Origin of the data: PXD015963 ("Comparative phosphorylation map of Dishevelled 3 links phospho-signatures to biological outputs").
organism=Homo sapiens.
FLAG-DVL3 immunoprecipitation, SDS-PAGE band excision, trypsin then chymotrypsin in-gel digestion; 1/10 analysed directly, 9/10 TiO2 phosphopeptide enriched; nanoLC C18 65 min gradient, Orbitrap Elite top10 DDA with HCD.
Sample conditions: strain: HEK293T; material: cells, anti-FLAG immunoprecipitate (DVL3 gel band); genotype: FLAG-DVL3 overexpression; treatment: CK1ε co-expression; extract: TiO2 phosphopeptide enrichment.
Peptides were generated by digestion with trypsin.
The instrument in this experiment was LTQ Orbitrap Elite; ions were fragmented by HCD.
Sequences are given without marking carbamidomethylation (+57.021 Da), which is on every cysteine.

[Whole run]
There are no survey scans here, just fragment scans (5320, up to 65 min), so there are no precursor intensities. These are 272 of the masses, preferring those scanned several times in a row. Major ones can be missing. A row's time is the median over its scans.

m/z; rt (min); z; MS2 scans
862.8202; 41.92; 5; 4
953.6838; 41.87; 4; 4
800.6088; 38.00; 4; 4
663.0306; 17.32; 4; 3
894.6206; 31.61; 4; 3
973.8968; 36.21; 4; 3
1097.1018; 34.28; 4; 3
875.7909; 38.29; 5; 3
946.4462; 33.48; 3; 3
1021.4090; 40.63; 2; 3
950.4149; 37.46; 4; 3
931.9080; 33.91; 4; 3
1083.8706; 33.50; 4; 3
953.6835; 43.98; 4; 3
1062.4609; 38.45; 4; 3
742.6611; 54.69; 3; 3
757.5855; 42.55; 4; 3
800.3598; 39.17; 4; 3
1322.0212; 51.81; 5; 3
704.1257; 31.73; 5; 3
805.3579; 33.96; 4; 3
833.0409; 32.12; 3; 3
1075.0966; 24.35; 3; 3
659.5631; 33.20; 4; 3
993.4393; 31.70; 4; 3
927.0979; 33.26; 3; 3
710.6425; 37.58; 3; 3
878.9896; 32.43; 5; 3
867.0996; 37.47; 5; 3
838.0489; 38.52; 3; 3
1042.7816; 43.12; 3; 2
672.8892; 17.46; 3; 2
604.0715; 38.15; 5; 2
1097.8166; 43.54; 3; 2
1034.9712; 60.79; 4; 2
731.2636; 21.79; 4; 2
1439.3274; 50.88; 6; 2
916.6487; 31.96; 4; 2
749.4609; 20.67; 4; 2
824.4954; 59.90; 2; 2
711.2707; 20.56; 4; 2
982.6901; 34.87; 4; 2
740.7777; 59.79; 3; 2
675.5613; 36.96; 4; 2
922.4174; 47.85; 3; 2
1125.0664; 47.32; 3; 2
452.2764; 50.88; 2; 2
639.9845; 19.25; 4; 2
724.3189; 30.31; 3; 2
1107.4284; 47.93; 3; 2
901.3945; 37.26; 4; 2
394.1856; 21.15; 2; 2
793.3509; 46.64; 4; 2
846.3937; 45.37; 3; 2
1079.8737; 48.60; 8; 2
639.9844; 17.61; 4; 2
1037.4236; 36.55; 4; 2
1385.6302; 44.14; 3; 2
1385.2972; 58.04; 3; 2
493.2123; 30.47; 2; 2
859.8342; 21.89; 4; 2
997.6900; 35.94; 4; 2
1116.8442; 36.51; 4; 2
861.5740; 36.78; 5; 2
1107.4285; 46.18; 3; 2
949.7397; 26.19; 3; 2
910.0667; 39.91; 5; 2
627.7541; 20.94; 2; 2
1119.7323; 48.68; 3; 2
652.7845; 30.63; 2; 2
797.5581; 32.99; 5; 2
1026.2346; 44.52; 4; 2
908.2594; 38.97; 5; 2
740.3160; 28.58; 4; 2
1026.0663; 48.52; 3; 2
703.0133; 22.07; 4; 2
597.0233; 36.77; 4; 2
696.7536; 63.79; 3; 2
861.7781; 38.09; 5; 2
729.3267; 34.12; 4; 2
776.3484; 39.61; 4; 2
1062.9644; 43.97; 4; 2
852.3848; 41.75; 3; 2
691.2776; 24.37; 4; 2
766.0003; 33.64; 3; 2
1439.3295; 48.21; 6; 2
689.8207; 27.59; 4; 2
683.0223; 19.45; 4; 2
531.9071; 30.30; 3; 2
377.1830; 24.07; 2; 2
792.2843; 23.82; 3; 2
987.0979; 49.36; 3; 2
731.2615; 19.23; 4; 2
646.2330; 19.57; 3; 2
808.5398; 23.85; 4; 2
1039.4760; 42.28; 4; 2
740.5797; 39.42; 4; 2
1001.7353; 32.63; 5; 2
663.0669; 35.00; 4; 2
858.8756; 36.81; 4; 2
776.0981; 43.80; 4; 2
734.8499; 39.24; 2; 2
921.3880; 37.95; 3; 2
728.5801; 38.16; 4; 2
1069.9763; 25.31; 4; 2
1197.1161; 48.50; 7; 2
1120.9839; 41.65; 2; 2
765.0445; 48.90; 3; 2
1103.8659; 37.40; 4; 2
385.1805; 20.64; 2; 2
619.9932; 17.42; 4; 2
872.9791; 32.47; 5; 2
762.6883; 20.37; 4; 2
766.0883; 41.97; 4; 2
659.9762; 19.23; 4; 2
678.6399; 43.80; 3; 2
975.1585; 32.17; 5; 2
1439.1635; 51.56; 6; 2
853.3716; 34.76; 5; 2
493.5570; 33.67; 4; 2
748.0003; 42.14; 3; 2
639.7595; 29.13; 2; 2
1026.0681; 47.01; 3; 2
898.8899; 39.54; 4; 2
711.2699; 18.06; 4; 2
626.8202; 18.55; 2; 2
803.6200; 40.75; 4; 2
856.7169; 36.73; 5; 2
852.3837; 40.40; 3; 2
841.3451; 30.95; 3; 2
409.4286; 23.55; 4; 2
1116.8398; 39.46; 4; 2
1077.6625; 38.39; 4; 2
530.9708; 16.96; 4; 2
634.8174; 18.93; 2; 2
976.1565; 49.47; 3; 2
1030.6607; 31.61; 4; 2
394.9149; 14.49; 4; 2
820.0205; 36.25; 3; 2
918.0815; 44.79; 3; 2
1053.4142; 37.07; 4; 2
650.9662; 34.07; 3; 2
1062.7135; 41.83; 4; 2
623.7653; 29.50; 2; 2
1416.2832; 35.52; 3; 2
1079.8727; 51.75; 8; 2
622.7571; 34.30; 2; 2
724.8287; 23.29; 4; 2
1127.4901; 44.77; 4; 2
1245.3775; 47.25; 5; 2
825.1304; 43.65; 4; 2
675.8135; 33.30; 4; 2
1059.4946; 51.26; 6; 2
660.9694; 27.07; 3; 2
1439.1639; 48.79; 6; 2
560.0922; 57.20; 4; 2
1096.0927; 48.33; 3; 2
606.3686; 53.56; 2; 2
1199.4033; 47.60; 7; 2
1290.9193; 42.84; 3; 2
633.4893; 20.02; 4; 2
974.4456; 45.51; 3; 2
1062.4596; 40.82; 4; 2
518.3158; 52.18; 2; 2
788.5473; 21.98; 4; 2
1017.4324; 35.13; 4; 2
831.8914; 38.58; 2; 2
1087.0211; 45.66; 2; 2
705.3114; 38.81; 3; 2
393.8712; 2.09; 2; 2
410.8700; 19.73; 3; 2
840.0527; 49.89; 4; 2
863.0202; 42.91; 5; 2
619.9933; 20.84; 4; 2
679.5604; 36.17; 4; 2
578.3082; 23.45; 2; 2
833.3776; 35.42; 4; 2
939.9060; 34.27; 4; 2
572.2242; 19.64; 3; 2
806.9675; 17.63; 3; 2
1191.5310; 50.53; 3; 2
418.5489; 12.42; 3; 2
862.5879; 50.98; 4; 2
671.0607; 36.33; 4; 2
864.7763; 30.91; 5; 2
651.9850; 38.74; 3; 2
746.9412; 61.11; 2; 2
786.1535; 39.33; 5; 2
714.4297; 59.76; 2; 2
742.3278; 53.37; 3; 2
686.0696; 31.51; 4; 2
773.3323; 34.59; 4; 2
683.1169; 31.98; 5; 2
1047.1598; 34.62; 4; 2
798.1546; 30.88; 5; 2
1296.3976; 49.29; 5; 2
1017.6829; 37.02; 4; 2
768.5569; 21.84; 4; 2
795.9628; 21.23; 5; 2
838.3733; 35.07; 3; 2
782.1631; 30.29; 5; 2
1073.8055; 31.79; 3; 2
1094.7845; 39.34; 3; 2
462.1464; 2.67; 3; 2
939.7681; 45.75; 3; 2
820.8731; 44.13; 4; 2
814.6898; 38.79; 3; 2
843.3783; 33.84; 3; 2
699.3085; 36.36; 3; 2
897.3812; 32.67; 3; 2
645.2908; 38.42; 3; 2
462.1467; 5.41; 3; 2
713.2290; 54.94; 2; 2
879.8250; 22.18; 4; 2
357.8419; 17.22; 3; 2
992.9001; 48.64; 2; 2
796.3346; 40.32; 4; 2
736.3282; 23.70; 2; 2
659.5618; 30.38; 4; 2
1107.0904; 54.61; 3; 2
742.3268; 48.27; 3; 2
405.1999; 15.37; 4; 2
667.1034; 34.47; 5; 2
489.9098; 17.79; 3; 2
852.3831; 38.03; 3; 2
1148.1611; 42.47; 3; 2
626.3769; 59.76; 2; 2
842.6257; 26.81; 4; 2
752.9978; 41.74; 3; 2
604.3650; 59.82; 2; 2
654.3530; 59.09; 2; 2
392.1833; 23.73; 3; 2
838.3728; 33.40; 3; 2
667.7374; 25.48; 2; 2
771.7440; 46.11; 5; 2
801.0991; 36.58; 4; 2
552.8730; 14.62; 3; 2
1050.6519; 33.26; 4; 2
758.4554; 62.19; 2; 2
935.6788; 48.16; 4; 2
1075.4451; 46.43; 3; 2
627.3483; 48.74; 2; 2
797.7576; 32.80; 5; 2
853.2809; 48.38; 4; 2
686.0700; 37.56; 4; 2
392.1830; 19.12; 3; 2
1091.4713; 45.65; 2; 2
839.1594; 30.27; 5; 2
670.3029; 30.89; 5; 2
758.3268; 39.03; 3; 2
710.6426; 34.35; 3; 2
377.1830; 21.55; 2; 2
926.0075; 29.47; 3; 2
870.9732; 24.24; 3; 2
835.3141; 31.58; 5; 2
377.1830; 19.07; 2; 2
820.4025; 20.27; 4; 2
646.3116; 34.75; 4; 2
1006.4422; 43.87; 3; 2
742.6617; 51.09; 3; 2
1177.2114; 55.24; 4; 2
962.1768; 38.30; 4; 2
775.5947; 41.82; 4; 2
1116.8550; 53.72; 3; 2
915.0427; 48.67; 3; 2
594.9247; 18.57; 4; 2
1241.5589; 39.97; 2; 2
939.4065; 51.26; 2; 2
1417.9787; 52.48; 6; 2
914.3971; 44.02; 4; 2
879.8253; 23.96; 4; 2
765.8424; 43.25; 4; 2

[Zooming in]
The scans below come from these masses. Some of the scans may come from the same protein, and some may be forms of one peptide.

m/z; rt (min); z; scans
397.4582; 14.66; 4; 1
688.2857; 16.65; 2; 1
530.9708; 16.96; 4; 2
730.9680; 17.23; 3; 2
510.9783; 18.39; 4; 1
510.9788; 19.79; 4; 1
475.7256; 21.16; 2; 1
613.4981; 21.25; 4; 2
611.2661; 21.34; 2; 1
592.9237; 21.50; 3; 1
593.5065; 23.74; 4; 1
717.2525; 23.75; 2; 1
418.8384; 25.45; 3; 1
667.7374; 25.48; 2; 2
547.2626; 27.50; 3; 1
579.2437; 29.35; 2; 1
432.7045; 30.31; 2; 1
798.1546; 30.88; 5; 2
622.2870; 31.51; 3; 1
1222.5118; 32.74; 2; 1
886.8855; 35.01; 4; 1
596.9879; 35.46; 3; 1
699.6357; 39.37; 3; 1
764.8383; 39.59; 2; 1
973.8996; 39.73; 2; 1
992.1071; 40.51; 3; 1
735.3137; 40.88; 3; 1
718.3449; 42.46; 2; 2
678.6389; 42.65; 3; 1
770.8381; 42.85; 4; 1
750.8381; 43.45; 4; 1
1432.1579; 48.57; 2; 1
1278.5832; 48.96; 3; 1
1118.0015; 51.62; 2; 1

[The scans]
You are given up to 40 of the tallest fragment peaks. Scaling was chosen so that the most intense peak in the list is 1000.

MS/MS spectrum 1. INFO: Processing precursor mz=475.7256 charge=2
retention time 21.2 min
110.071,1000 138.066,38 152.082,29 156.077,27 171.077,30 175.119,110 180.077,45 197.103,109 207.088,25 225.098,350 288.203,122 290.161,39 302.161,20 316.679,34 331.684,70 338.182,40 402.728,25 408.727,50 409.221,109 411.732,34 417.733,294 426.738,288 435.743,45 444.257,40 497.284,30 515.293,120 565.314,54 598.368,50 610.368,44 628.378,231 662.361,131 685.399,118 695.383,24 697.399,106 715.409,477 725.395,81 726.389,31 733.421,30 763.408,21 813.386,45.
Fragment assignments:
ion	m/z
y1	175.119
y2	288.203
y7	813.386
b2	225.098
b3	338.182
b4	409.221
y4-H3PO4	444.257
y5-H3PO4	515.293
y6-H3PO4	628.378
y7-H3PO4	715.409
b2-H2O	207.088
a2	197.103
p-H3PO4++	426.738
H immonium	110.071
Proposed peptides:
#1 HSLASS[+79.9663]LR [weak, 55%]
#2 HSLAS[+79.9663]SLR [weak, 40%]
The peaks do not settle the modification site.
Protein: Segment polarity protein dishevelled homolog DVL-3 (DVL3, Q92997)

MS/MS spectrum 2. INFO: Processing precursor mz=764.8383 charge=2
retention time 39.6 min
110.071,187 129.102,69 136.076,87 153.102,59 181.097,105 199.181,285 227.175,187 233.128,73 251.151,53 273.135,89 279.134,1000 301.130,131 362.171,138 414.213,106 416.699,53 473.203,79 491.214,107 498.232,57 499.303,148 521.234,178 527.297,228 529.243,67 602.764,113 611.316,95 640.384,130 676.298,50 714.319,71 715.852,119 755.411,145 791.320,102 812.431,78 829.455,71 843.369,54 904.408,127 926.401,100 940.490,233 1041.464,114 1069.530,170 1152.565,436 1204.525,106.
Fragment assignments:
ion	m/z
y2	279.134
b2	227.175
b4	527.297
b5	640.384
b6	755.411
b7	812.431
b8	940.490
b9	1069.530
y3-H3PO4	362.171
y4-H3PO4	491.214
y6-H3PO4	676.298
y7-H3PO4	791.320
y8-H3PO4	904.408
y9-H3PO4	1041.464
y9-H3PO4++	521.234
y10-H3PO4	1204.525
y10-H3PO4++	602.764
b10-H3PO4	1152.565
a2	199.181
a4	499.303
p-H3PO4++	715.852
internal HL	251.151
internal YH-CO	273.135
internal YH	301.130
internal IYH	414.213
internal YHLD	529.243
H immonium	110.071
Y immonium	136.076
Proposed peptides:
#1 IIYHLDGQET[+79.9663]PY [very strong, 99%]
Protein: Segment polarity protein dishevelled homolog DVL-3 (DVL3, Q92997)

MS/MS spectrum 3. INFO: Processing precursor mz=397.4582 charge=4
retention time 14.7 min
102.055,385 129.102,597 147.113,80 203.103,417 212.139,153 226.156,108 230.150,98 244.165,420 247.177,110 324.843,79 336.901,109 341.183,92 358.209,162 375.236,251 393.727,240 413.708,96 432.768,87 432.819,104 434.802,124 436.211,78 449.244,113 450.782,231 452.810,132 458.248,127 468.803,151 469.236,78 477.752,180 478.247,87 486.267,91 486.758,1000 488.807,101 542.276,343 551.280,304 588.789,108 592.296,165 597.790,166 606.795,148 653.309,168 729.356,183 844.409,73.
Fragment assignments:
ion	m/z
y1	147.113
y2	244.165
y6++	393.727
y7++	458.248
y8++	486.758
y8+++	324.843
y9++	551.280
b2	230.150
b3	358.209
b4	486.267
y1-H2O	129.102
y2-H2O	226.156
y7-H2O++	449.244
y8-H2O++	477.752
y8-NH3++	478.247
y9-H2O++	542.276
y10-NH3++	606.795
b2-H2O	212.139
b3-NH3	341.183
b4-NH3	469.236
E immonium	102.055
Proposed peptides:
#1 KTQQEGEEREKPK [very strong, 99%]
Protein: Nucleolar protein 14 (NOP14, P78316)

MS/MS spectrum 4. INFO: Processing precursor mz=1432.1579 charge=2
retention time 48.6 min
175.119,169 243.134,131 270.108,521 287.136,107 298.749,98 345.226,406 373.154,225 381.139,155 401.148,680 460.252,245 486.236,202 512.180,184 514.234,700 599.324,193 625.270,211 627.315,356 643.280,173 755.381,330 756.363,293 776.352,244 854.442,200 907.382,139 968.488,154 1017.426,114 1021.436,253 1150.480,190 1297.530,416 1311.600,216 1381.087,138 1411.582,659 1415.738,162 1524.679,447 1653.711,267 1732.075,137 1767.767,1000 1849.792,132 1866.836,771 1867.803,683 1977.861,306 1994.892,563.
Fragment assignments:
ion	m/z
y1	175.119
y3	345.226
y4	460.252
y7	776.352
y8	907.382
y9	1021.436
y10	1150.480
y11	1297.530
y12	1411.582
y13	1524.679
y14	1653.711
y15	1767.767
y16	1866.836
y17	1994.892
b2	243.134
b6	643.280
b7	756.363
y16-NH3	1849.792
y17-NH3	1977.861
b6-H2O	625.270
internal PGD	270.108
internal PGDM	401.148
internal PGDML	514.234
internal PGDMLL	627.315
Proposed peptides:
#1 IEPGDMLLQVNEINFENMSNDDAVR [very strong, 99%]
Protein: Segment polarity protein dishevelled homolog DVL-3 (DVL3, Q92997)

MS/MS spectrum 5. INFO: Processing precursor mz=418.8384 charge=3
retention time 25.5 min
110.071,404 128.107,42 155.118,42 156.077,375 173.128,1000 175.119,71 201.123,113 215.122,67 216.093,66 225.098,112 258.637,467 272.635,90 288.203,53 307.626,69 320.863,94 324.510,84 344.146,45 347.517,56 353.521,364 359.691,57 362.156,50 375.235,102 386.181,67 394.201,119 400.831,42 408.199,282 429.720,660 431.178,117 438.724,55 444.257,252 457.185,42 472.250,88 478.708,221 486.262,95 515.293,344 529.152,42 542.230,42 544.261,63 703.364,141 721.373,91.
Fragment assignments:
ion	m/z
y1	175.119
y2	288.203
y3	375.235
y4	542.230
b2	225.098
b3	362.156
b4	529.152
y4-H3PO4	444.257
y5-H3PO4	515.293
b3-H2O	344.146
b4-H3PO4	431.178
b4-H3PO4++	216.093
b5-H3PO4	544.261
b5-H3PO4++	272.635
p-H3PO4+++	386.181
H immonium	110.071
Proposed peptides:
#1 SHHS[+79.9663]LAS[+79.9663]SLR [strong, 90%]
#2 SHHS[+79.9663]LASS[+79.9663]LR [very weak, 10%]
The peaks do not settle the modification site.
Protein: Segment polarity protein dishevelled homolog DVL-3 (DVL3, Q92997)

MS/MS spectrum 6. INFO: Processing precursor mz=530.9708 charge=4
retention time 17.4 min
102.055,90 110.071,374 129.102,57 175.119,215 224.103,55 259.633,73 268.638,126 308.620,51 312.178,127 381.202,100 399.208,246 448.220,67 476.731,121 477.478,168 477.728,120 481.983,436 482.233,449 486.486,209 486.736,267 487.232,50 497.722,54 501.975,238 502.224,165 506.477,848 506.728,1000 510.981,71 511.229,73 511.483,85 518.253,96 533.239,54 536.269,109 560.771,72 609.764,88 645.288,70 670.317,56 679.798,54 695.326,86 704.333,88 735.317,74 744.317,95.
Fragment assignments:
ion	m/z
y1	175.119
y2	312.178
y3	399.208
y4	536.269
y4++	268.638
b6	670.317
b11++	609.764
b12++	645.288
y3-H2O	381.202
y4-H2O	518.253
y4-H2O++	259.633
y9-H3PO4++	487.232
b8-H3PO4++	448.220
b9-H3PO4++	476.731
b11-H3PO4++	560.771
b13-H3PO4++	679.798
b14-H3PO4++	744.317
a1	102.055
p-H3PO4++++	506.477
H immonium	110.071
p-H3PO4++++ isotope	506.728
Proposed peptides:
#1 ERAPSERS[+79.9663]GPAAS[+79.9663]EHSHR [moderate, 65%]
#2 ERAPS[+79.9663]ERSGPAAS[+79.9663]EHSHR [very weak, 30%]
The peaks do not settle the modification site.
Protein: Segment polarity protein dishevelled homolog DVL-3 (DVL3, Q92997)

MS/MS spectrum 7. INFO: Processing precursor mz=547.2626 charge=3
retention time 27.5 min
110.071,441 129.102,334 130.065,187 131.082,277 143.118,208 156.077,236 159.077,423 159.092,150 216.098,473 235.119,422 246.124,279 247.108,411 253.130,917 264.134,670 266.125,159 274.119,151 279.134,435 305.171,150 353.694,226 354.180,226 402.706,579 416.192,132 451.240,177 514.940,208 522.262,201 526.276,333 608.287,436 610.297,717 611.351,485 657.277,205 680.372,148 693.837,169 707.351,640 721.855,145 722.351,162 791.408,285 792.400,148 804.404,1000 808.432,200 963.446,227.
Fragment assignments:
ion	m/z
y5	611.351
b4	451.240
y6-H3PO4	680.372
y7-H3PO4	808.432
b3-H2O	305.171
H immonium	110.071
W immonium	159.092
Proposed peptides:
#1 GKHQPWQS[+79.9663]PERPL [strong, 90%]
Protein: Zinc phosphodiesterase ELAC protein 2 (ELAC2, Q9BQ52)

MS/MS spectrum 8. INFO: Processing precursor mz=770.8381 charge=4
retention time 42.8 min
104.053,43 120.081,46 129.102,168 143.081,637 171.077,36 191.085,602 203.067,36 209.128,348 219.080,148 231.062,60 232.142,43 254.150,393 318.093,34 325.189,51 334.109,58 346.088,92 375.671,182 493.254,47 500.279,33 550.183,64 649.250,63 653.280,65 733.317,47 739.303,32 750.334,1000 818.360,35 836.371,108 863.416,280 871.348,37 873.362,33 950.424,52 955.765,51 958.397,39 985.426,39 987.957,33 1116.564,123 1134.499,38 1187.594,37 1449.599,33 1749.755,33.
Fragment assignments:
ion	m/z
y2	232.142
y4	493.254
y5	653.280
y6	750.334
y6++	375.671
y7	863.416
b2	219.080
b3	334.109
y6-NH3	733.317
y10-NH3	1187.594
a2	191.085
internal DD-CO	203.067
internal DD	231.062
M immonium	104.053
F immonium	120.081
Proposed peptides:
#1 SMDQDFGVVKEEIS[+79.9663]DDNARLPCFNGR with an M+1 precursor [strong, 90%]
Protein: Segment polarity protein dishevelled homolog DVL-2 (DVL2, O14641)

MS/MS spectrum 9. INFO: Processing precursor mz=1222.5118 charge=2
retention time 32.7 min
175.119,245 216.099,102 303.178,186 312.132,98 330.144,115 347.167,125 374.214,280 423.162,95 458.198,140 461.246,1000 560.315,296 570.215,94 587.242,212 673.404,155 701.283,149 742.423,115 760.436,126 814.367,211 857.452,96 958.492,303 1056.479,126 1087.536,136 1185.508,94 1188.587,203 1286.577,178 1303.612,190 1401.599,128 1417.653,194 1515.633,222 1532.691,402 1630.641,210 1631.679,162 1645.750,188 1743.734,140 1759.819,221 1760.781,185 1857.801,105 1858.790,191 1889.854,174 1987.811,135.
Fragment assignments:
ion	m/z
y1	175.119
y2	303.178
y3	374.214
y4	461.246
y5	560.315
y6	673.404
y9	1056.479
y10	1185.508
y11	1286.577
y12	1401.599
y13	1515.633
y14	1630.641
y15	1743.734
y16	1857.801
b5	330.144
b6	458.198
b7	587.242
b8	701.283
b9	814.367
y7-H3PO4	742.423
y8-H3PO4	857.452
y9-H3PO4	958.492
y10-H3PO4	1087.536
y11-H3PO4	1188.587
y12-H3PO4	1303.612
y13-H3PO4	1417.653
y14-H3PO4	1532.691
y15-H3PO4	1645.750
y16-H3PO4	1759.819
b5-H2O	312.132
b7-NH3	570.215
internal SQ	216.099
y16 isotope	1858.790
Proposed peptides:
#1 AGGGSQENLDNDTETDS[+79.9663]LVSAQR [strong, 90%]
#2 AGGGSQENLDNDTET[+79.9663]DSLVSAQR [very weak, 10%]
The peaks do not settle the modification site.
Protein: Segment polarity protein dishevelled homolog DVL-3 (DVL3, Q92997)

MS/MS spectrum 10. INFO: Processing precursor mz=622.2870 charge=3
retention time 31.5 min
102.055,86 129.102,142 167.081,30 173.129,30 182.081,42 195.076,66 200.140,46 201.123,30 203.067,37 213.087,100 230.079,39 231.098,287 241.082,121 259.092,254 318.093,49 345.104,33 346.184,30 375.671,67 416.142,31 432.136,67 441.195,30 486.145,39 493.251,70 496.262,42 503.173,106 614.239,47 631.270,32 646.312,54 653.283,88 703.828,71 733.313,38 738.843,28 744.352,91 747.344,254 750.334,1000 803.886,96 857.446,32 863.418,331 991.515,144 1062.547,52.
Fragment assignments:
ion	m/z
y3	346.184
y4	493.251
y5	653.283
y6	750.334
y6++	375.671
y7	863.418
y8	991.515
y8++	496.262
y9	1062.547
y11++	646.312
y12++	703.828
y13++	747.344
y14++	803.886
b2	259.092
y6-NH3	733.313
b2-H2O	241.082
b4-H2O	441.195
a1	102.055
a2	231.098
internal IS-CO	173.129
internal AK	200.140
internal IS	201.123
internal SD	203.067
internal DN	230.079
internal SDD	318.093
internal DDN	345.104
internal DDNA	416.142
internal SDDN	432.136
Proposed peptides:
#1 EEISDDNAKLPCFNGR [very strong, 99%]
Protein: Segment polarity protein dishevelled homolog DVL-3 (DVL3, Q92997)

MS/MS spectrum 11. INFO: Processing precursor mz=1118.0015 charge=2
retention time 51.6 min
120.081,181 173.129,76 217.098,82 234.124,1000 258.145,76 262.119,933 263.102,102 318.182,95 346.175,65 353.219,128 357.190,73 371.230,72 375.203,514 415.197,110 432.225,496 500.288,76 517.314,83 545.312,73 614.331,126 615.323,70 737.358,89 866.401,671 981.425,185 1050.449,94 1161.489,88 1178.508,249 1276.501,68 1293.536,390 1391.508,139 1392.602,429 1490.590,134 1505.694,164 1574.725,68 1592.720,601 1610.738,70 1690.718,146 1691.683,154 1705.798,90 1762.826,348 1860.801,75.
Fragment assignments:
ion	m/z
y13	1690.718
y15	1860.801
b3	375.203
b4	432.225
b5	545.312
b13	1592.720
y14-H3PO4	1705.798
y15-H3PO4	1762.826
b3-H2O	357.190
b4-NH3	415.197
b13-H2O	1574.725
a5	517.314
F immonium	120.081
Proposed peptides:
#1 IFNGIPDWVYEEEMLAT[+79.9663]K [very weak, 30%]
#2 anything else [moderate, 70%]
Protein: Prolyl endopeptidase FAP (FAP, Q12884), if the peptide is right

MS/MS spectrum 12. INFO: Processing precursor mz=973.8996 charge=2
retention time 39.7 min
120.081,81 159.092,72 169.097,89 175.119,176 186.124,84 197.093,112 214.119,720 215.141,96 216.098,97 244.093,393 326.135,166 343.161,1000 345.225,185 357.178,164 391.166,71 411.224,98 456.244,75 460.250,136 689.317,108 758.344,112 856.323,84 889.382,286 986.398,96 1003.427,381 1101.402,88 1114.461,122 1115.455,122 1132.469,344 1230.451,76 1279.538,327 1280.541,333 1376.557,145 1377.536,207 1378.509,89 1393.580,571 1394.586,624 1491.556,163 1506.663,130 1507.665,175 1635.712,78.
Against scan 4, this peptide measures about 916.52 Da lighter. The peaks in common include scan 4's y1, y3 and y4.
Fragment assignments:
ion	m/z
y1	175.119
y3	345.225
y4	460.250
y6	689.317
y7	856.323
y9	1101.402
y10	1230.451
y11	1377.536
y12	1491.556
b2	214.119
b3	343.161
b4	456.244
y7-H3PO4	758.344
y8-H3PO4	889.382
y9-H3PO4	1003.427
y10-H3PO4	1132.469
y11-H3PO4	1279.538
y12-H3PO4	1393.580
y13-H3PO4	1506.663
y14-H3PO4	1635.712
b2-NH3	197.093
b3-NH3	326.135
a2	186.124
internal NE-CO	216.098
internal NE	244.093
internal NEI	357.178
F immonium	120.081
y11-H3PO4 isotope	1280.541
y12-H3PO4 isotope	1394.586
y13-H3PO4 isotope	1507.665
Proposed peptides:
#1 VNEINFENMS[+79.9663]NDDAVR [very strong, 99%]
Protein: Segment polarity protein dishevelled homolog DVL-3 (DVL3, Q92997)

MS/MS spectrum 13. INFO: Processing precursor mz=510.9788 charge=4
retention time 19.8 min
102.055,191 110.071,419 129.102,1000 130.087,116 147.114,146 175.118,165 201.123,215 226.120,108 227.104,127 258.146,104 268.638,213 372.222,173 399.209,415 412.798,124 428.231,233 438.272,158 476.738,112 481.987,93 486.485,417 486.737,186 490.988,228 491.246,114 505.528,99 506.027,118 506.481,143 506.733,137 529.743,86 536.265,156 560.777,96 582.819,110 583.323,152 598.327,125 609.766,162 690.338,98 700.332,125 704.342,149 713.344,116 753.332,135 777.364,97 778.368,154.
Fragment assignments:
ion	m/z
y1	175.118
y3	399.209
y4	536.265
y4++	268.638
b11++	609.766
b14++	753.332
b9-H3PO4++	476.738
b11-H3PO4++	560.777
b14-H3PO4++	704.342
a1	102.055
p-H3PO4++++	486.485
p-H2O++++	506.481
internal GPA	226.120
H immonium	110.071
p-H3PO4++++ isotope	486.737
p-H2O++++ isotope	506.733
Proposed peptides:
#1 ERAPS[+79.9663]ERSGPAASEHSHR [weak, 50%]
#2 ERAPSERS[+79.9663]GPAASEHSHR [weak, 40%]
The peaks do not settle the modification site.
Protein: Segment polarity protein dishevelled homolog DVL-3 (DVL3, Q92997)

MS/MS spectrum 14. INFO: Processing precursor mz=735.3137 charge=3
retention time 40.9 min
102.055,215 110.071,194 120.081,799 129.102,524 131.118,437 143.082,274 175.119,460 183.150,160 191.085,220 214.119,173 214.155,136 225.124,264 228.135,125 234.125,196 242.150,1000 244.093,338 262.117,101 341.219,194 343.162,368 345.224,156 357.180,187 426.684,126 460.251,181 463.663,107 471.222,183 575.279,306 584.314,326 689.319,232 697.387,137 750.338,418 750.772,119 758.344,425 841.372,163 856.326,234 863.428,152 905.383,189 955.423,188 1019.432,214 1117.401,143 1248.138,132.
Against scan 12, this peptide measures about 257.13 Da heavier. Shared peaks include that scan's y1, y3, y4, y6 and y7.
Fragment assignments:
ion	m/z
y1	175.119
y3	345.224
y4	460.251
y5	575.279
y6	689.319
y7	856.326
y9	1117.401
b2	242.150
b3	341.219
b6	697.387
y7-H3PO4	758.344
y8-H3PO4	905.383
y9-H3PO4	1019.432
b2-NH3	225.124
a2	214.155
internal VN	214.119
internal QV	228.135
internal NF-CO	234.125
internal NE	244.093
internal NF	262.117
internal VNE	343.162
internal NEI	357.180
internal QVNE	471.222
E immonium	102.055
F immonium	120.081
Proposed peptides:
#1 LQVNEINFENM[+15.9949]S[+79.9663]NDDAVR [very strong, 99%]
Protein: Segment polarity protein dishevelled homolog DVL-3 (DVL3, Q92997)

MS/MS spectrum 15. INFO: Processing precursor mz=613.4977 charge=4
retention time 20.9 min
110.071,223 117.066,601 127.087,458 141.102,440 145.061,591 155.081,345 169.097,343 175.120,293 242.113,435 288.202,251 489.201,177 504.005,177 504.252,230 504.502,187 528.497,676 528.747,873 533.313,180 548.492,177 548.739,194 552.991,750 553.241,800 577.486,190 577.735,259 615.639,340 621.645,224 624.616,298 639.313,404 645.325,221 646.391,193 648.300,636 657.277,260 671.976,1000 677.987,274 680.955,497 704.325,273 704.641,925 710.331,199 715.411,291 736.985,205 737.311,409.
Fragment assignments:
ion	m/z
y1	175.120
y2	288.202
y5	533.313
y6	646.391
y19++++	577.486
b2	145.061
b3	242.113
y7-H3PO4	715.411
a2	117.066
H immonium	110.071
y19++++ isotope	577.735
Proposed peptides:
#1 SGPAAS[+79.9663]EHS[+79.9663]HRSHHS[+79.9663]LASSLR [very weak, 30%]
#2 SGPAASEHS[+79.9663]HRS[+79.9663]HHS[+79.9663]LASSLR [very weak, 25%]
#3 SGPAAS[+79.9663]EHSHRS[+79.9663]HHS[+79.9663]LASSLR [very weak, 25%]
#4 anything else [very weak, 20%]
The peaks do not settle the modification site.
Protein: Segment polarity protein dishevelled homolog DVL-3 (DVL3, Q92997), if the peptide is right

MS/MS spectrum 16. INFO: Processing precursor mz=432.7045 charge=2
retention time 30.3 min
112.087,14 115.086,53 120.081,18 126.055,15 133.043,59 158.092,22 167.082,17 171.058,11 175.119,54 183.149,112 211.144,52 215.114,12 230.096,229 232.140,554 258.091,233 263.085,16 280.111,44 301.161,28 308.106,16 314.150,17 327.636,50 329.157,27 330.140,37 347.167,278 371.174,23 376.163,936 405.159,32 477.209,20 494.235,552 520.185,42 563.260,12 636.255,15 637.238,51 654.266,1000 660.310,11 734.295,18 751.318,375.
Fragment assignments:
ion	m/z
y1	175.119
y2	232.140
y3	347.167
y4	494.235
y5	654.266
y5++	327.636
y6	751.318
y6++	376.163
b2	211.144
b3	371.174
y1-NH3	158.092
y2-NH3	215.114
y3-H2O	329.157
y3-NH3	330.140
y4-NH3	477.209
y5-NH3	637.238
y6-NH3	734.295
a2	183.149
internal PC-CO	230.096
internal PC	258.091
internal CF-CO	280.111
internal CF	308.106
internal PCF	405.159
internal PCFN[+0.9840]	520.185
R-NH3 immonium	112.087
F immonium	120.081
C(cam) immonium	133.043
Proposed peptides:
#1 LPCFN[+0.9840]GR [very strong, 99%]
Protein: Segment polarity protein dishevelled homolog DVL-3 (DVL3, Q92997) (or a close relative)

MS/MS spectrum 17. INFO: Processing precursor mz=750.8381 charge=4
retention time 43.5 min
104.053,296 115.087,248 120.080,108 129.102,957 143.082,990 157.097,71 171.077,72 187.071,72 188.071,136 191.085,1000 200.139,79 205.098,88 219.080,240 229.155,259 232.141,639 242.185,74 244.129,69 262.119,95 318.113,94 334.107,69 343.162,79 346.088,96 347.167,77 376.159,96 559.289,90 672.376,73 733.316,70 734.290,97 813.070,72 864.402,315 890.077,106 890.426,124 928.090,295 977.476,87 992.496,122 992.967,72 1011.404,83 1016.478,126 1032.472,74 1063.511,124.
Compared with scan 16, the neutral mass is about 2135.93 Da heavier. Recurring here: that scan's y2, y3 and y6++.
Fragment assignments:
ion	m/z
y2	232.141
y3	347.167
y6++	376.159
y7	864.402
y24+++	928.090
b2	219.080
b3	334.107
y6-NH3	734.290
a2	191.085
internal GV-CO	129.102
internal GV	157.097
internal FG	205.098
M immonium	104.053
F immonium	120.080
Proposed peptides:
#1 SMDQDFGVVKEEISDDNARLPCFN[+0.9840]GR [weak, 60%]
#2 anything else [weak, 40%]
Protein: Segment polarity protein dishevelled homolog DVL-2 (DVL2, O14641), if the peptide is right

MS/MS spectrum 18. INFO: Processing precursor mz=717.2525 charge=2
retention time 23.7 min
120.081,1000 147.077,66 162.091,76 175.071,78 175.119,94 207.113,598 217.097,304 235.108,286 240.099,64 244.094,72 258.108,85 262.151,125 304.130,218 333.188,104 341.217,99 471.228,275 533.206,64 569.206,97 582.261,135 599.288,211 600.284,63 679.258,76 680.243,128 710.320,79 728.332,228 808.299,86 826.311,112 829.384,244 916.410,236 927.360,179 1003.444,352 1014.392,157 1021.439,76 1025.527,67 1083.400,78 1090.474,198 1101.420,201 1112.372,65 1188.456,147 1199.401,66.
Fragment assignments:
ion	m/z
y1	175.119
y2	262.151
y3	333.188
y9	1112.372
y10	1199.401
b2	235.108
y5-H3PO4	569.206
y7-H3PO4	826.311
y8-H3PO4	927.360
y9-H3PO4	1014.392
y10-H3PO4	1101.420
y11-H3PO4	1188.456
b2-H2O	217.097
b3-H2O	304.130
a2	207.113
internal SS-CO	147.077
internal SS	175.071
internal EQ-H2O	240.099
internal EQ	258.108
F immonium	120.081
Proposed peptides:
#1 FSSSTEQS[+79.9663]S[+79.9663]ASR [strong, 95%]
Protein: Segment polarity protein dishevelled homolog DVL-3 (DVL3, Q92997) (or a close relative)

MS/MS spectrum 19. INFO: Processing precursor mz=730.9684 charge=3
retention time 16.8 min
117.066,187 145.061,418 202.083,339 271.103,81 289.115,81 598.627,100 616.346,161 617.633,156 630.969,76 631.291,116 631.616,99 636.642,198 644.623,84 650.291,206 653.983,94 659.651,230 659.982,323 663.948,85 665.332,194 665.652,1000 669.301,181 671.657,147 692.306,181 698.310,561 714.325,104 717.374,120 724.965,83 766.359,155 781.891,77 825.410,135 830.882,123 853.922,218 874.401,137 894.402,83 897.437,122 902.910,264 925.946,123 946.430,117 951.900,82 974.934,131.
Fragment assignments:
ion	m/z
y11++	714.325
y16++	951.900
y17+++	663.948
b2	145.061
b3	202.083
b4	289.115
y11-H3PO4++	665.332
y13-H3PO4++	766.359
y14-H3PO4++	830.882
y15-H3PO4++	874.401
y16-H3PO4++	902.910
y17-H3PO4++	946.430
y18-H3PO4++	974.934
b4-H2O	271.103
a2	117.066
p-H3PO4+++	698.310
p-H2O+++	724.965
Proposed peptides:
#1 SGGSGSESDHTTRS[+79.9663]S[+79.9663]LRGPR [very weak, 25%]
#2 SGGSGSESDHT[+79.9663]TRSS[+79.9663]LRGPR [very weak, 15%]
#3 SGGSGSESDHT[+79.9663]TRS[+79.9663]SLRGPR [very weak, 15%]
#4 SGGSGSESDHTT[+79.9663]RSS[+79.9663]LRGPR [very weak, 15%]
#5 anything else [very weak, 30%]
The peaks do not settle the modification site.
Protein: Segment polarity protein dishevelled homolog DVL-3 (DVL3, Q92997), if the peptide is right

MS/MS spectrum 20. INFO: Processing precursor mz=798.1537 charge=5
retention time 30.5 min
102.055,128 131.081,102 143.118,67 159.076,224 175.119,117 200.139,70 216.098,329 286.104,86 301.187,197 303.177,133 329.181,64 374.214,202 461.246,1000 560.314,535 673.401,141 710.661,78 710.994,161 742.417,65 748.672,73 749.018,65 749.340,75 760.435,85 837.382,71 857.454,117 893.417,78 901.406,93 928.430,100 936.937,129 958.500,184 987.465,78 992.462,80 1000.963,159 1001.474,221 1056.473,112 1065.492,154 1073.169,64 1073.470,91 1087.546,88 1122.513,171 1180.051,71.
Compared with scan 9, this peptide measures about 1542.72 Da heavier. Recurring here: scan 9's y1, y2, y3, y4, y5, y6 and y9.
Fragment assignments:
ion	m/z
y1	175.119
y2	303.177
y3	374.214
y4	461.246
y5	560.314
y6	673.401
y9	1056.473
b2	159.076
b3	216.098
b4	329.181
b19++	893.417
b20++	936.937
b21++	1000.963
b22++	1065.492
b22+++	710.661
b23++	1122.513
b23+++	748.672
y7-H3PO4	742.417
y8-H3PO4	857.454
y9-H3PO4	958.500
y10-H3PO4	1087.546
b20-NH3++	928.430
b21-NH3++	992.462
a2	131.081
a4	301.187
E immonium	102.055
b22+++ isotope	710.994
Proposed peptides:
#1 TGGIGDSRPPSFHPHAGGGSQENLDNDTETDS[+79.9663]LVSAQR [weak, 50%]
#2 TGGIGDSRPPSFHPHAGGGSQENLDNDTET[+79.9663]DSLVSAQR [weak, 40%]
The peaks do not settle the modification site.
Protein: Segment polarity protein dishevelled homolog DVL-3 (DVL3, Q92997)

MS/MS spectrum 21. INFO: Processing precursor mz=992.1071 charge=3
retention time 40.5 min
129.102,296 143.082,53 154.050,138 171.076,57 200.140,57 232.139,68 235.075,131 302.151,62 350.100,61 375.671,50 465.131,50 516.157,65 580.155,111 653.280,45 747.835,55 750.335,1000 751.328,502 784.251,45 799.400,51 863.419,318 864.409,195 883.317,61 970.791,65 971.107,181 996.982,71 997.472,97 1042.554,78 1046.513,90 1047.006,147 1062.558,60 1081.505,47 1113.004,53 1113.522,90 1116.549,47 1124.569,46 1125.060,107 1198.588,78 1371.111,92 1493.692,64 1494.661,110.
Against scan 10, the neutral mass is about 1109.46 Da heavier. Recurring here: that scan's y5, y6, y6++, y7 and y9.
Fragment assignments:
ion	m/z
y2	232.139
y5	653.280
y6	750.335
y6++	375.671
y7	863.419
y9	1062.558
y13	1493.692
y17++	996.982
y18++	1046.513
y20++	1124.569
b2	235.075
b3	350.100
b4	465.131
b5	580.155
b7	784.251
b8	883.317
b20++	1113.004
b2-CH4SO	171.076
b5-CH4SO	516.157
internal AK	200.140
y18++ isotope	1047.006
Proposed peptides:
#1 SM[+15.9949]DDDFGVVKEEISDDNAKLPCFNGR [very strong, 99%]
Protein: Segment polarity protein dishevelled homolog DVL-3 (DVL3, Q92997)

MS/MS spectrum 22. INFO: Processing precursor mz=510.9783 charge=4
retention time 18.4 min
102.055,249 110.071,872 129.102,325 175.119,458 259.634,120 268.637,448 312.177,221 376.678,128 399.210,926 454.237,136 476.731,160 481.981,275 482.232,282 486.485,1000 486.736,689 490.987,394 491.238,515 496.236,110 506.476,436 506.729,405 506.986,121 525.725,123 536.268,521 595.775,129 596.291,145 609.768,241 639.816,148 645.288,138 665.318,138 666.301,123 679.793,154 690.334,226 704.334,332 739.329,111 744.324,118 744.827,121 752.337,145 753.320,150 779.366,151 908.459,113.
Fragment assignments:
ion	m/z
y1	175.119
y2	312.177
y3	399.210
y4	536.268
y4++	268.637
y5	665.318
y6	752.337
y6++	376.678
y9++	496.236
b4	454.237
b9++	525.725
b11++	609.768
b12++	645.288
b14++	753.320
y4-H2O++	259.634
b9-H3PO4++	476.731
b12-H3PO4++	596.291
b13-H3PO4++	639.816
b13-H2O++	679.793
b14-H3PO4++	704.334
b14-H2O++	744.324
a1	102.055
p-H3PO4++++	486.485
p-H2O++++	506.476
p-NH3++++	506.729
H immonium	110.071
p-H3PO4++++ isotope	486.736
b14-H2O++ isotope	744.827
Proposed peptides:
#1 ERAPS[+79.9663]ERSGPAASEHSHR [weak, 60%]
#2 ERAPSERS[+79.9663]GPAASEHSHR [very weak, 35%]
The peaks do not settle the modification site.
Protein: Segment polarity protein dishevelled homolog DVL-3 (DVL3, Q92997)

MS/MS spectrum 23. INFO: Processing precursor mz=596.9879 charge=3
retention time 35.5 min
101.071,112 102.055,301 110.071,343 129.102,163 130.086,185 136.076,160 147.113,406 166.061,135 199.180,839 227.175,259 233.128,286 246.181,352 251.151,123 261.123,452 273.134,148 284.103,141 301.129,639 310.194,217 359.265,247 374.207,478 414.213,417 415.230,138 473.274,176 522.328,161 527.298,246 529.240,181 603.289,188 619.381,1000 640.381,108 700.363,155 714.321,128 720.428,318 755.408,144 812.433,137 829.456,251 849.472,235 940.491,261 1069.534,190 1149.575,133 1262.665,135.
Relative to scan 2, the neutral mass is about 260.28 Da heavier. Recurring here: that scan's b2, b4, b5, b6, b7, b8 and b9.
Fragment assignments:
ion	m/z
y1	147.113
y2	246.181
y3	359.265
y4	522.328
y5	619.381
y5++	310.194
y6	720.428
y7	849.472
y10	1149.575
y11	1262.665
y12++	700.363
b2	227.175
b4	527.298
b5	640.381
b6	755.408
b7	812.433
b8	940.491
b9	1069.534
y1-H2O	129.102
y1-NH3	130.086
a2	199.180
internal PY-CO	233.128
internal HL	251.151
internal PY	261.123
internal YH-CO	273.134
internal YH	301.129
internal PYL	374.207
internal IYH	414.213
internal PYLV	473.274
internal YHLD	529.240
Q immonium	101.071
E immonium	102.055
H immonium	110.071
Y immonium	136.076
Proposed peptides:
#1 IIYHLDGQETPYLVK [very strong, 99%]
Protein: Segment polarity protein dishevelled homolog DVL-3 (DVL3, Q92997)

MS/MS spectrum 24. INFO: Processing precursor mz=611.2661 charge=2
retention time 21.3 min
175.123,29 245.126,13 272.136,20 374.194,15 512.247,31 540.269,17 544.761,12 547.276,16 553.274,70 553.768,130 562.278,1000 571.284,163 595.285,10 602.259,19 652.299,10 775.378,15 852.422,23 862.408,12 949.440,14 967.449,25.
Fragment assignments:
ion	m/z
y4	512.247
b2	272.136
y2-NH3	245.126
y5-H3PO4	595.285
y6-H3PO4	652.299
y8-H3PO4	852.422
y9-H3PO4	967.449
b7-H3PO4	775.378
b8-H3PO4	862.408
b9-H3PO4	949.440
p-H3PO4++	562.278
p-H2O++	602.259
Proposed peptides:
#1 RDSLGT[+79.9663]YSSR [moderate, 80%]
#2 RDS[+79.9663]LGTYSSR [very weak, 15%]
The peaks do not settle the modification site.
Protein: 182 kDa tankyrase-1-binding protein (TNKS1BP1, Q9C0C2)

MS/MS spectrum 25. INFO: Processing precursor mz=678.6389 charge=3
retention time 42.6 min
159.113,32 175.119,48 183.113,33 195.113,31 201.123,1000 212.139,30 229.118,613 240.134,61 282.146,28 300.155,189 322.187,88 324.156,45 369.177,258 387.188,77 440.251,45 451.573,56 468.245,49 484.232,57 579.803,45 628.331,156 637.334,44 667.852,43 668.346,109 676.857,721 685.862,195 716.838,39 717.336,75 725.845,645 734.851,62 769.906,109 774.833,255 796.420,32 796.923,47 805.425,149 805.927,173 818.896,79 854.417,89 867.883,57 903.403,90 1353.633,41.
Fragment assignments:
ion	m/z
y1	175.119
y2	322.187
y12++	774.833
y14++	867.883
y15++	903.403
b2	229.118
b3	300.155
b4	387.188
y11-H3PO4	1353.633
y12-H3PO4++	725.845
y14-H3PO4++	818.896
y15-H3PO4++	854.417
b3-H2O	282.146
b4-H2O	369.177
b5-H2O	468.245
a2	201.123
internal PP	195.113
internal PPE	324.156
Proposed peptides:
#1 DLASVPPELTAS[+79.9663]RQS[+79.9663]FR [weak, 45%]
#2 DLASVPPELT[+79.9663]ASRQS[+79.9663]FR [very weak, 20%]
#3 DLASVPPELT[+79.9663]AS[+79.9663]RQSFR [very weak, 15%]
#4 anything else [very weak, 20%]
The peaks do not settle the modification site.
Protein: Segment polarity protein dishevelled homolog DVL-3 (DVL3, Q92997), if the peptide is right

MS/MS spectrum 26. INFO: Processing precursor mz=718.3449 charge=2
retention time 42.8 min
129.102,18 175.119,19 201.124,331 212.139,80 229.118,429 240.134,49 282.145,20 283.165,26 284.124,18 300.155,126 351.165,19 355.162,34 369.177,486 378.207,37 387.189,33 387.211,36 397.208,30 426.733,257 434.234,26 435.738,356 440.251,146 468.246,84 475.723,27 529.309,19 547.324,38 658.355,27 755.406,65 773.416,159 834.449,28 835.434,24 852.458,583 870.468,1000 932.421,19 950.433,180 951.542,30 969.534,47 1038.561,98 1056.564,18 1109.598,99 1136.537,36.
Fragment assignments:
ion	m/z
y1	175.119
y4	434.234
y5	547.324
y7	773.416
y7++	387.211
y8	870.468
y8++	435.738
y9	969.534
y10	1136.537
b2	229.118
b3	300.155
y5-H2O	529.309
y6-H2O	658.355
y7-H2O	755.406
y7-H2O++	378.207
y8-H2O	852.458
y8-H2O++	426.733
y10-H3PO4	1038.561
y11-H3PO4	1109.598
b3-H2O	282.145
b4-H3PO4	369.177
b5-H3PO4	468.246
a2	201.124
Proposed peptides:
#1 DLAS[+79.9663]VPPELTASR [very strong, 98%]
Protein: Segment polarity protein dishevelled homolog DVL-3 (DVL3, Q92997)

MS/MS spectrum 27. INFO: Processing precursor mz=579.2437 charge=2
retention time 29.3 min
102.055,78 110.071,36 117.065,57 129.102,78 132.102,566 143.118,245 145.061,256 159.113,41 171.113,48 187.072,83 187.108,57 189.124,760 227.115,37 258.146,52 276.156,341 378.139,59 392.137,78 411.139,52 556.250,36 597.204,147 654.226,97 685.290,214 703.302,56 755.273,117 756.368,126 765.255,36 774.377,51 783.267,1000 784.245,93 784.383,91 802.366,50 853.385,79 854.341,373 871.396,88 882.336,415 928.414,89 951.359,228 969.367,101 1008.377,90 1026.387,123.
Fragment assignments:
ion	m/z
y1	132.102
y2	189.124
y3	276.156
b3	411.139
b5	597.204
b6	654.226
b7	783.267
b7++	392.137
b8	882.336
b9	969.367
b10	1026.387
y2-H2O	171.113
y3-H2O	258.146
b2-NH3	227.115
b6-H3PO4	556.250
b7-H3PO4	685.290
b7-H2O	765.255
b9-H3PO4	871.396
b9-H2O	951.359
b10-H3PO4	928.414
b10-H2O	1008.377
a7	755.273
a8	854.341
internal SG-CO	117.065
internal SG	145.061
internal VS-CO	159.113
internal GE	187.072
internal VS	187.108
E immonium	102.055
Proposed peptides:
#1 SRS[+79.9663]GEGEVSGL [moderate, 80%]
#2 S[+79.9663]RSGEGEVSGL [very weak, 15%]
The peaks do not settle the modification site.
Protein: Transcription intermediary factor 1-beta (TRIM28, Q13263)

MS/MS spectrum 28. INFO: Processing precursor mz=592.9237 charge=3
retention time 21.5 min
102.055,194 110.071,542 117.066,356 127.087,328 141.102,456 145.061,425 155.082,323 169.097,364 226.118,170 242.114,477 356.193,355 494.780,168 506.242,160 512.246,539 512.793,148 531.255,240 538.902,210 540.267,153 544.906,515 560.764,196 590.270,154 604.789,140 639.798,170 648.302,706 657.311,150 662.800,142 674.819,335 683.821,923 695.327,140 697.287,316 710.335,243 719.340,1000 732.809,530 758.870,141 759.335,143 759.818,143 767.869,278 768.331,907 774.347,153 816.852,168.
Fragment assignments:
ion	m/z
y3	356.193
y11++	697.287
y12++	732.809
y13++	768.331
y14++	816.852
y14+++	544.906
b2	145.061
b3	242.114
y9-H3PO4++	540.267
y10-H3PO4++	604.789
y11-H3PO4++	648.302
y12-H3PO4++	683.821
y13-H3PO4++	719.340
y13-NH3++	759.818
y14-H3PO4++	767.869
b15-H3PO4++	774.347
a2	117.066
internal GP-CO	127.087
internal PA-CO	141.102
internal GP	155.082
internal PA	169.097
internal GPA	226.118
E immonium	102.055
H immonium	110.071
Proposed peptides:
#1 SGPAASEHS[+79.9663]HRSHHSL [moderate, 65%]
#2 SGPAASEHSHRS[+79.9663]HHSL [very weak, 30%]
The peaks do not settle the modification site.
Protein: Segment polarity protein dishevelled homolog DVL-3 (DVL3, Q92997)

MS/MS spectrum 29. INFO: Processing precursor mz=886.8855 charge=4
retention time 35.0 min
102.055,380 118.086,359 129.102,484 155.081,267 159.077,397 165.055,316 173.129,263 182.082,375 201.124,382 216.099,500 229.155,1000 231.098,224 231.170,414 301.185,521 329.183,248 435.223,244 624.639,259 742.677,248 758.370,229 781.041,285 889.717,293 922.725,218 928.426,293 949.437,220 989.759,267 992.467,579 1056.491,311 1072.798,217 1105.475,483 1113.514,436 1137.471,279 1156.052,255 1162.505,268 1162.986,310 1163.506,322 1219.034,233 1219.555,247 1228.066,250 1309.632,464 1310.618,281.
Fragment assignments:
ion	m/z
y1	118.086
y2	231.170
y30+++	1072.798
b2	159.077
b3	216.099
b4	329.183
b13	1309.632
b22++	1105.475
b23++	1162.505
b24++	1219.034
b22-H3PO4++	1056.491
b23-H3PO4++	1113.514
a4	301.185
E immonium	102.055
Proposed peptides:
#1 TGGIGDSRPPSFHPHAGGGS[+79.9663]QENLDNDTETDSLV [strong, 85%]
#2 anything else [very weak, 15%]
Protein: Segment polarity protein dishevelled homolog DVL-3 (DVL3, Q92997)

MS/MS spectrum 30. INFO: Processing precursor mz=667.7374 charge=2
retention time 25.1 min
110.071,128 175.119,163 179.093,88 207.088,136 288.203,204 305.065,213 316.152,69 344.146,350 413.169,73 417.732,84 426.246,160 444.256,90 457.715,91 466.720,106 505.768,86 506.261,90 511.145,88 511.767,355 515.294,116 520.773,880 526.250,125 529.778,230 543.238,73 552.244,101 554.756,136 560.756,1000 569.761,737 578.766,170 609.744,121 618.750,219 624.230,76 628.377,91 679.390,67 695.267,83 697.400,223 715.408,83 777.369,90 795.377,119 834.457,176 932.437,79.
Against scan 5, this peptide measures about 79.97 Da heavier. Shared peaks include scan 5's y1 and y2. Shifted by that mass: scan 5's b2 to 305.065.
Fragment assignments:
ion	m/z
y1	175.119
y2	288.203
b2	305.065
y4-H3PO4	444.256
y5-H3PO4	515.294
y6-H3PO4	628.377
y7-H3PO4	795.377
y8-H3PO4	932.437
y8-H3PO4++	466.720
b2-H3PO4	207.088
b3-H3PO4	344.146
b4-H3PO4	511.145
b5-H3PO4	624.230
b6-H3PO4	695.267
p-H3PO4++	618.750
H immonium	110.071
Proposed peptides:
#1 S[+79.9663]HHS[+79.9663]LASS[+79.9663]LR [moderate, 70%]
#2 S[+79.9663]HHS[+79.9663]LAS[+79.9663]SLR [very weak, 30%]
The peaks do not settle the modification site.
Protein: Segment polarity protein dishevelled homolog DVL-3 (DVL3, Q92997)

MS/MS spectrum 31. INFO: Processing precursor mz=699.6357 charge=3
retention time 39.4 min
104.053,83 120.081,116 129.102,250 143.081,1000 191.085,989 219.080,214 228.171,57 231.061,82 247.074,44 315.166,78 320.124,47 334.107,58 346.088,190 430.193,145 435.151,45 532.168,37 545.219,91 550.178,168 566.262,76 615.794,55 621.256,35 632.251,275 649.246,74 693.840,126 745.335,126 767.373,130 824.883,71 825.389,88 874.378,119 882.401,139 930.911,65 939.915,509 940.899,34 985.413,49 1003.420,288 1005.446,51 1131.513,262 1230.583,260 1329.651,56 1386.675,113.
Fragment assignments:
ion	m/z
y3	315.166
y4	430.193
y5	545.219
y6	632.251
y7	745.335
y8	874.378
y9	1003.420
y10	1131.513
y10++	566.262
y11	1230.583
y11++	615.794
y12	1329.651
y13	1386.675
y13++	693.840
y14++	767.373
y15++	824.883
y16++	882.401
y17++	939.915
b2	219.080
b3	334.107
y1-H2O	129.102
y9-H2O	985.413
y17-H2O++	930.911
a2	191.085
internal VK	228.171
internal DD	231.061
internal MD	247.074
internal DFG	320.124
internal DDD	346.088
internal DDFG	435.151
M immonium	104.053
F immonium	120.081
y15++ isotope	825.389
Proposed peptides:
#1 SMDDDFGVVKEEISDDN[-17.0265]AK [moderate, 75%]
#2 anything else [very weak, 25%]
Protein: Segment polarity protein dishevelled homolog DVL-3 (DVL3, Q92997), if the peptide is right

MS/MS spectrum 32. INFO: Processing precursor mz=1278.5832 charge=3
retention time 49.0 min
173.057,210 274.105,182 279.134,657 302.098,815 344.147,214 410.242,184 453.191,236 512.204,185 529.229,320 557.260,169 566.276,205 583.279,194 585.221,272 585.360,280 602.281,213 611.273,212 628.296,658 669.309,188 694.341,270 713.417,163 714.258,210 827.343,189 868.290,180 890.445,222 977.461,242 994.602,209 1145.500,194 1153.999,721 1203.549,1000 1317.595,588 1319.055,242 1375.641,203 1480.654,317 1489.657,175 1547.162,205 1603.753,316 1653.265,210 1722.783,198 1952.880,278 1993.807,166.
Fragment assignments:
ion	m/z
y8	977.461
y10	1203.549
y10++	602.281
y11	1317.595
y12	1480.654
y14	1722.783
y19++	1153.999
b2	173.057
b3	302.098
b5	529.229
b6	628.296
y19-NH3++	1145.500
b5-NH3	512.204
b6-NH3	611.273
a3	274.105
internal LDD	344.147
internal PEQDDE	714.258
Proposed peptides:
#1 DGELNVLDDILTEVPEQDDELYNPESEQDKNEK with an M+1 precursor [moderate, 75%]
#2 anything else [very weak, 25%]
Protein: YTH domain-containing protein 1 (YTHDC1, Q96MU7), if the peptide is right

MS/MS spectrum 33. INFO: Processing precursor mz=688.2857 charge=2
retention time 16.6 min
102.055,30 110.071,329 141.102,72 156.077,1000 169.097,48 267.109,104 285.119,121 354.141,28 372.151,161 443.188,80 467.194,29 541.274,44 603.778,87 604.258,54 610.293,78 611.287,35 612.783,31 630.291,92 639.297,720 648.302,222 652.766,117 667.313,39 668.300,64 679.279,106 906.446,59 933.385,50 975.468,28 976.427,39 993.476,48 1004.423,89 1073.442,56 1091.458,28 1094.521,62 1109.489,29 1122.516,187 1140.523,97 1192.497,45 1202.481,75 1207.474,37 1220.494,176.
Fragment assignments:
ion	m/z
y1	156.077
y2	285.119
y3	372.151
y4	443.188
y7	668.300
y11	1207.474
y12++	652.766
b2	169.097
b5	541.274
b9	933.385
b9++	467.194
b10	1004.423
b11	1091.458
b12	1220.494
y2-H2O	267.109
y3-H2O	354.141
y11-H3PO4	1109.489
y12-H3PO4++	603.778
b6-H3PO4	610.293
b7-H3PO4	667.313
b10-H3PO4	906.446
b11-H3PO4	993.476
b11-H2O	1073.442
b12-H3PO4	1122.516
b12-H2O	1202.481
a2	141.102
a10	976.427
a12	1192.497
p-H3PO4++	639.297
p-H2O++	679.279
E immonium	102.055
H immonium	110.071
Proposed peptides:
#1 APSERS[+79.9663]GPAASEH [strong, 95%]
Protein: Segment polarity protein dishevelled homolog DVL-3 (DVL3, Q92997)

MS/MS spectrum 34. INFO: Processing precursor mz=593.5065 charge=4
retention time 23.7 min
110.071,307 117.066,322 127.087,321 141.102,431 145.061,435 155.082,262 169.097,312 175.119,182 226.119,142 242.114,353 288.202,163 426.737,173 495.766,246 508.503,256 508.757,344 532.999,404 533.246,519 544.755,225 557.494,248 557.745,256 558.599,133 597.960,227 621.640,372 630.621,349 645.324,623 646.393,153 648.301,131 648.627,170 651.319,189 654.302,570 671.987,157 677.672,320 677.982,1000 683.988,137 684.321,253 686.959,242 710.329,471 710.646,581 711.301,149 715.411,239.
Fragment assignments:
ion	m/z
y1	175.119
y2	288.202
y6	646.393
y17+++	686.959
y18+++	710.646
y19++++	557.494
b2	145.061
b3	242.114
y7-H3PO4	715.411
y8-H3PO4++	426.737
a2	117.066
internal GPA	226.119
H immonium	110.071
y19++++ isotope	557.745
Proposed peptides:
#1 SGPAAS[+79.9663]EHSHRSHHS[+79.9663]LASSLR [very weak, 30%]
#2 SGPAASEHS[+79.9663]HRSHHS[+79.9663]LASSLR [very weak, 25%]
#3 SGPAASEHSHRS[+79.9663]HHS[+79.9663]LASSLR [very weak, 15%]
#4 anything else [very weak, 30%]
The peaks do not settle the modification site.
Protein: Segment polarity protein dishevelled homolog DVL-3 (DVL3, Q92997), if the peptide is right

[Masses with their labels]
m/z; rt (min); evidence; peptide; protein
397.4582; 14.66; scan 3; KTQQEGEEREKPK; NOP14
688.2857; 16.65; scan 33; APSERS[+79.9663]GPAASEH; DVL3
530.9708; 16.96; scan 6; ERAPSERS[+79.9663]GPAAS[+79.9663]EHSHR (site uncertain); DVL3
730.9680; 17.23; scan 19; SGGSGSESDHTTRS[+79.9663]S[+79.9663]LRGPR (only a guess); DVL3, if the peptide is right
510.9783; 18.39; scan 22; ERAPS[+79.9663]ERSGPAASEHSHR (site uncertain); DVL3
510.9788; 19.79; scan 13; ERAPS[+79.9663]ERSGPAASEHSHR (site uncertain); DVL3
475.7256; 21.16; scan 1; HSLASS[+79.9663]LR (site uncertain); DVL3
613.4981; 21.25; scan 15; SGPAAS[+79.9663]EHS[+79.9663]HRSHHS[+79.9663]LASSLR (only a guess); DVL3, if the peptide is right
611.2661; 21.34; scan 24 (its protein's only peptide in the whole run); RDSLGT[+79.9663]YSSR (site uncertain); TNKS1BP1 (rests on one peptide)
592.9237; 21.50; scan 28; SGPAASEHS[+79.9663]HRSHHSL (site uncertain); DVL3
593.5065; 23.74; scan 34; SGPAAS[+79.9663]EHSHRSHHS[+79.9663]LASSLR (only a guess); DVL3, if the peptide is right
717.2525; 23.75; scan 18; FSSSTEQS[+79.9663]S[+79.9663]ASR; DVL3 (or a close relative)
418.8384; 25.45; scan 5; SHHS[+79.9663]LAS[+79.9663]SLR (site uncertain); DVL3
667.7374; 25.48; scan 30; S[+79.9663]HHS[+79.9663]LASS[+79.9663]LR (site uncertain); DVL3
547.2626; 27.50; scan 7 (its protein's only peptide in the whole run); GKHQPWQS[+79.9663]PERPL; ELAC2 (rests on one peptide)
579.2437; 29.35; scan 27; SRS[+79.9663]GEGEVSGL (site uncertain); TRIM28
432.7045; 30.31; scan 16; LPCFN[+0.9840]GR; DVL3 (or a close relative)
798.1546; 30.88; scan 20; TGGIGDSRPPSFHPHAGGGSQENLDNDTETDS[+79.9663]LVSAQR (site uncertain); DVL3
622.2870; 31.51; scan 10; EEISDDNAKLPCFNGR; DVL3
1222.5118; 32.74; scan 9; AGGGSQENLDNDTETDS[+79.9663]LVSAQR (site uncertain); DVL3
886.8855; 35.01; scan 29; TGGIGDSRPPSFHPHAGGGS[+79.9663]QENLDNDTETDSLV; DVL3
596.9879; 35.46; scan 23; IIYHLDGQETPYLVK; DVL3
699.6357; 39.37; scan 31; SMDDDFGVVKEEISDDN[-17.0265]AK (uncertain); DVL3, if the peptide is right
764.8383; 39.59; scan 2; IIYHLDGQET[+79.9663]PY; DVL3
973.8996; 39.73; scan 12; VNEINFENMS[+79.9663]NDDAVR; DVL3
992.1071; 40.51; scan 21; SM[+15.9949]DDDFGVVKEEISDDNAKLPCFNGR; DVL3
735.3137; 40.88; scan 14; LQVNEINFENM[+15.9949]S[+79.9663]NDDAVR; DVL3
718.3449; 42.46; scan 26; DLAS[+79.9663]VPPELTASR; DVL3
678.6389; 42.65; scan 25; DLASVPPELTAS[+79.9663]RQS[+79.9663]FR (only a guess); DVL3, if the peptide is right
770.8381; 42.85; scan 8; SMDQDFGVVKEEIS[+79.9663]DDNARLPCFNGR with an M+1 precursor; DVL2
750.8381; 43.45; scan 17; SMDQDFGVVKEEISDDNARLPCFN[+0.9840]GR (uncertain); DVL2, if the peptide is right
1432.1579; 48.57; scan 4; IEPGDMLLQVNEINFENMSNDDAVR; DVL3
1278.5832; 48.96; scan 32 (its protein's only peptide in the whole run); DGELNVLDDILTEVPEQDDELYNPESEQDKNEK with an M+1 precursor (uncertain); YTHDC1, if the peptide is right (rests on one peptide)
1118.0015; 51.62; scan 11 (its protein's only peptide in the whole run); IFNGIPDWVYEEEMLAT[+79.9663]K (only a guess); FAP, if the peptide is right (rests on one peptide)

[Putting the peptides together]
- Scans 1, 2, 4, 5, 6, 9, 10, 12, 13, 14, 16, 18, 20, 21, 22, 23, 26, 28, 29, 30 and 33: 18 peptides of Segment polarity protein dishevelled homolog DVL-3 (DVL3, Q92997). These scans cover residues 6-20, 48-73, 106-143, 201-212, 293-317, 618-645 and 686-698 of its 716 residues. 2 of the peptides could also come from a close relative. Scans 15, 19, 25, 31 and 34 may belong here too.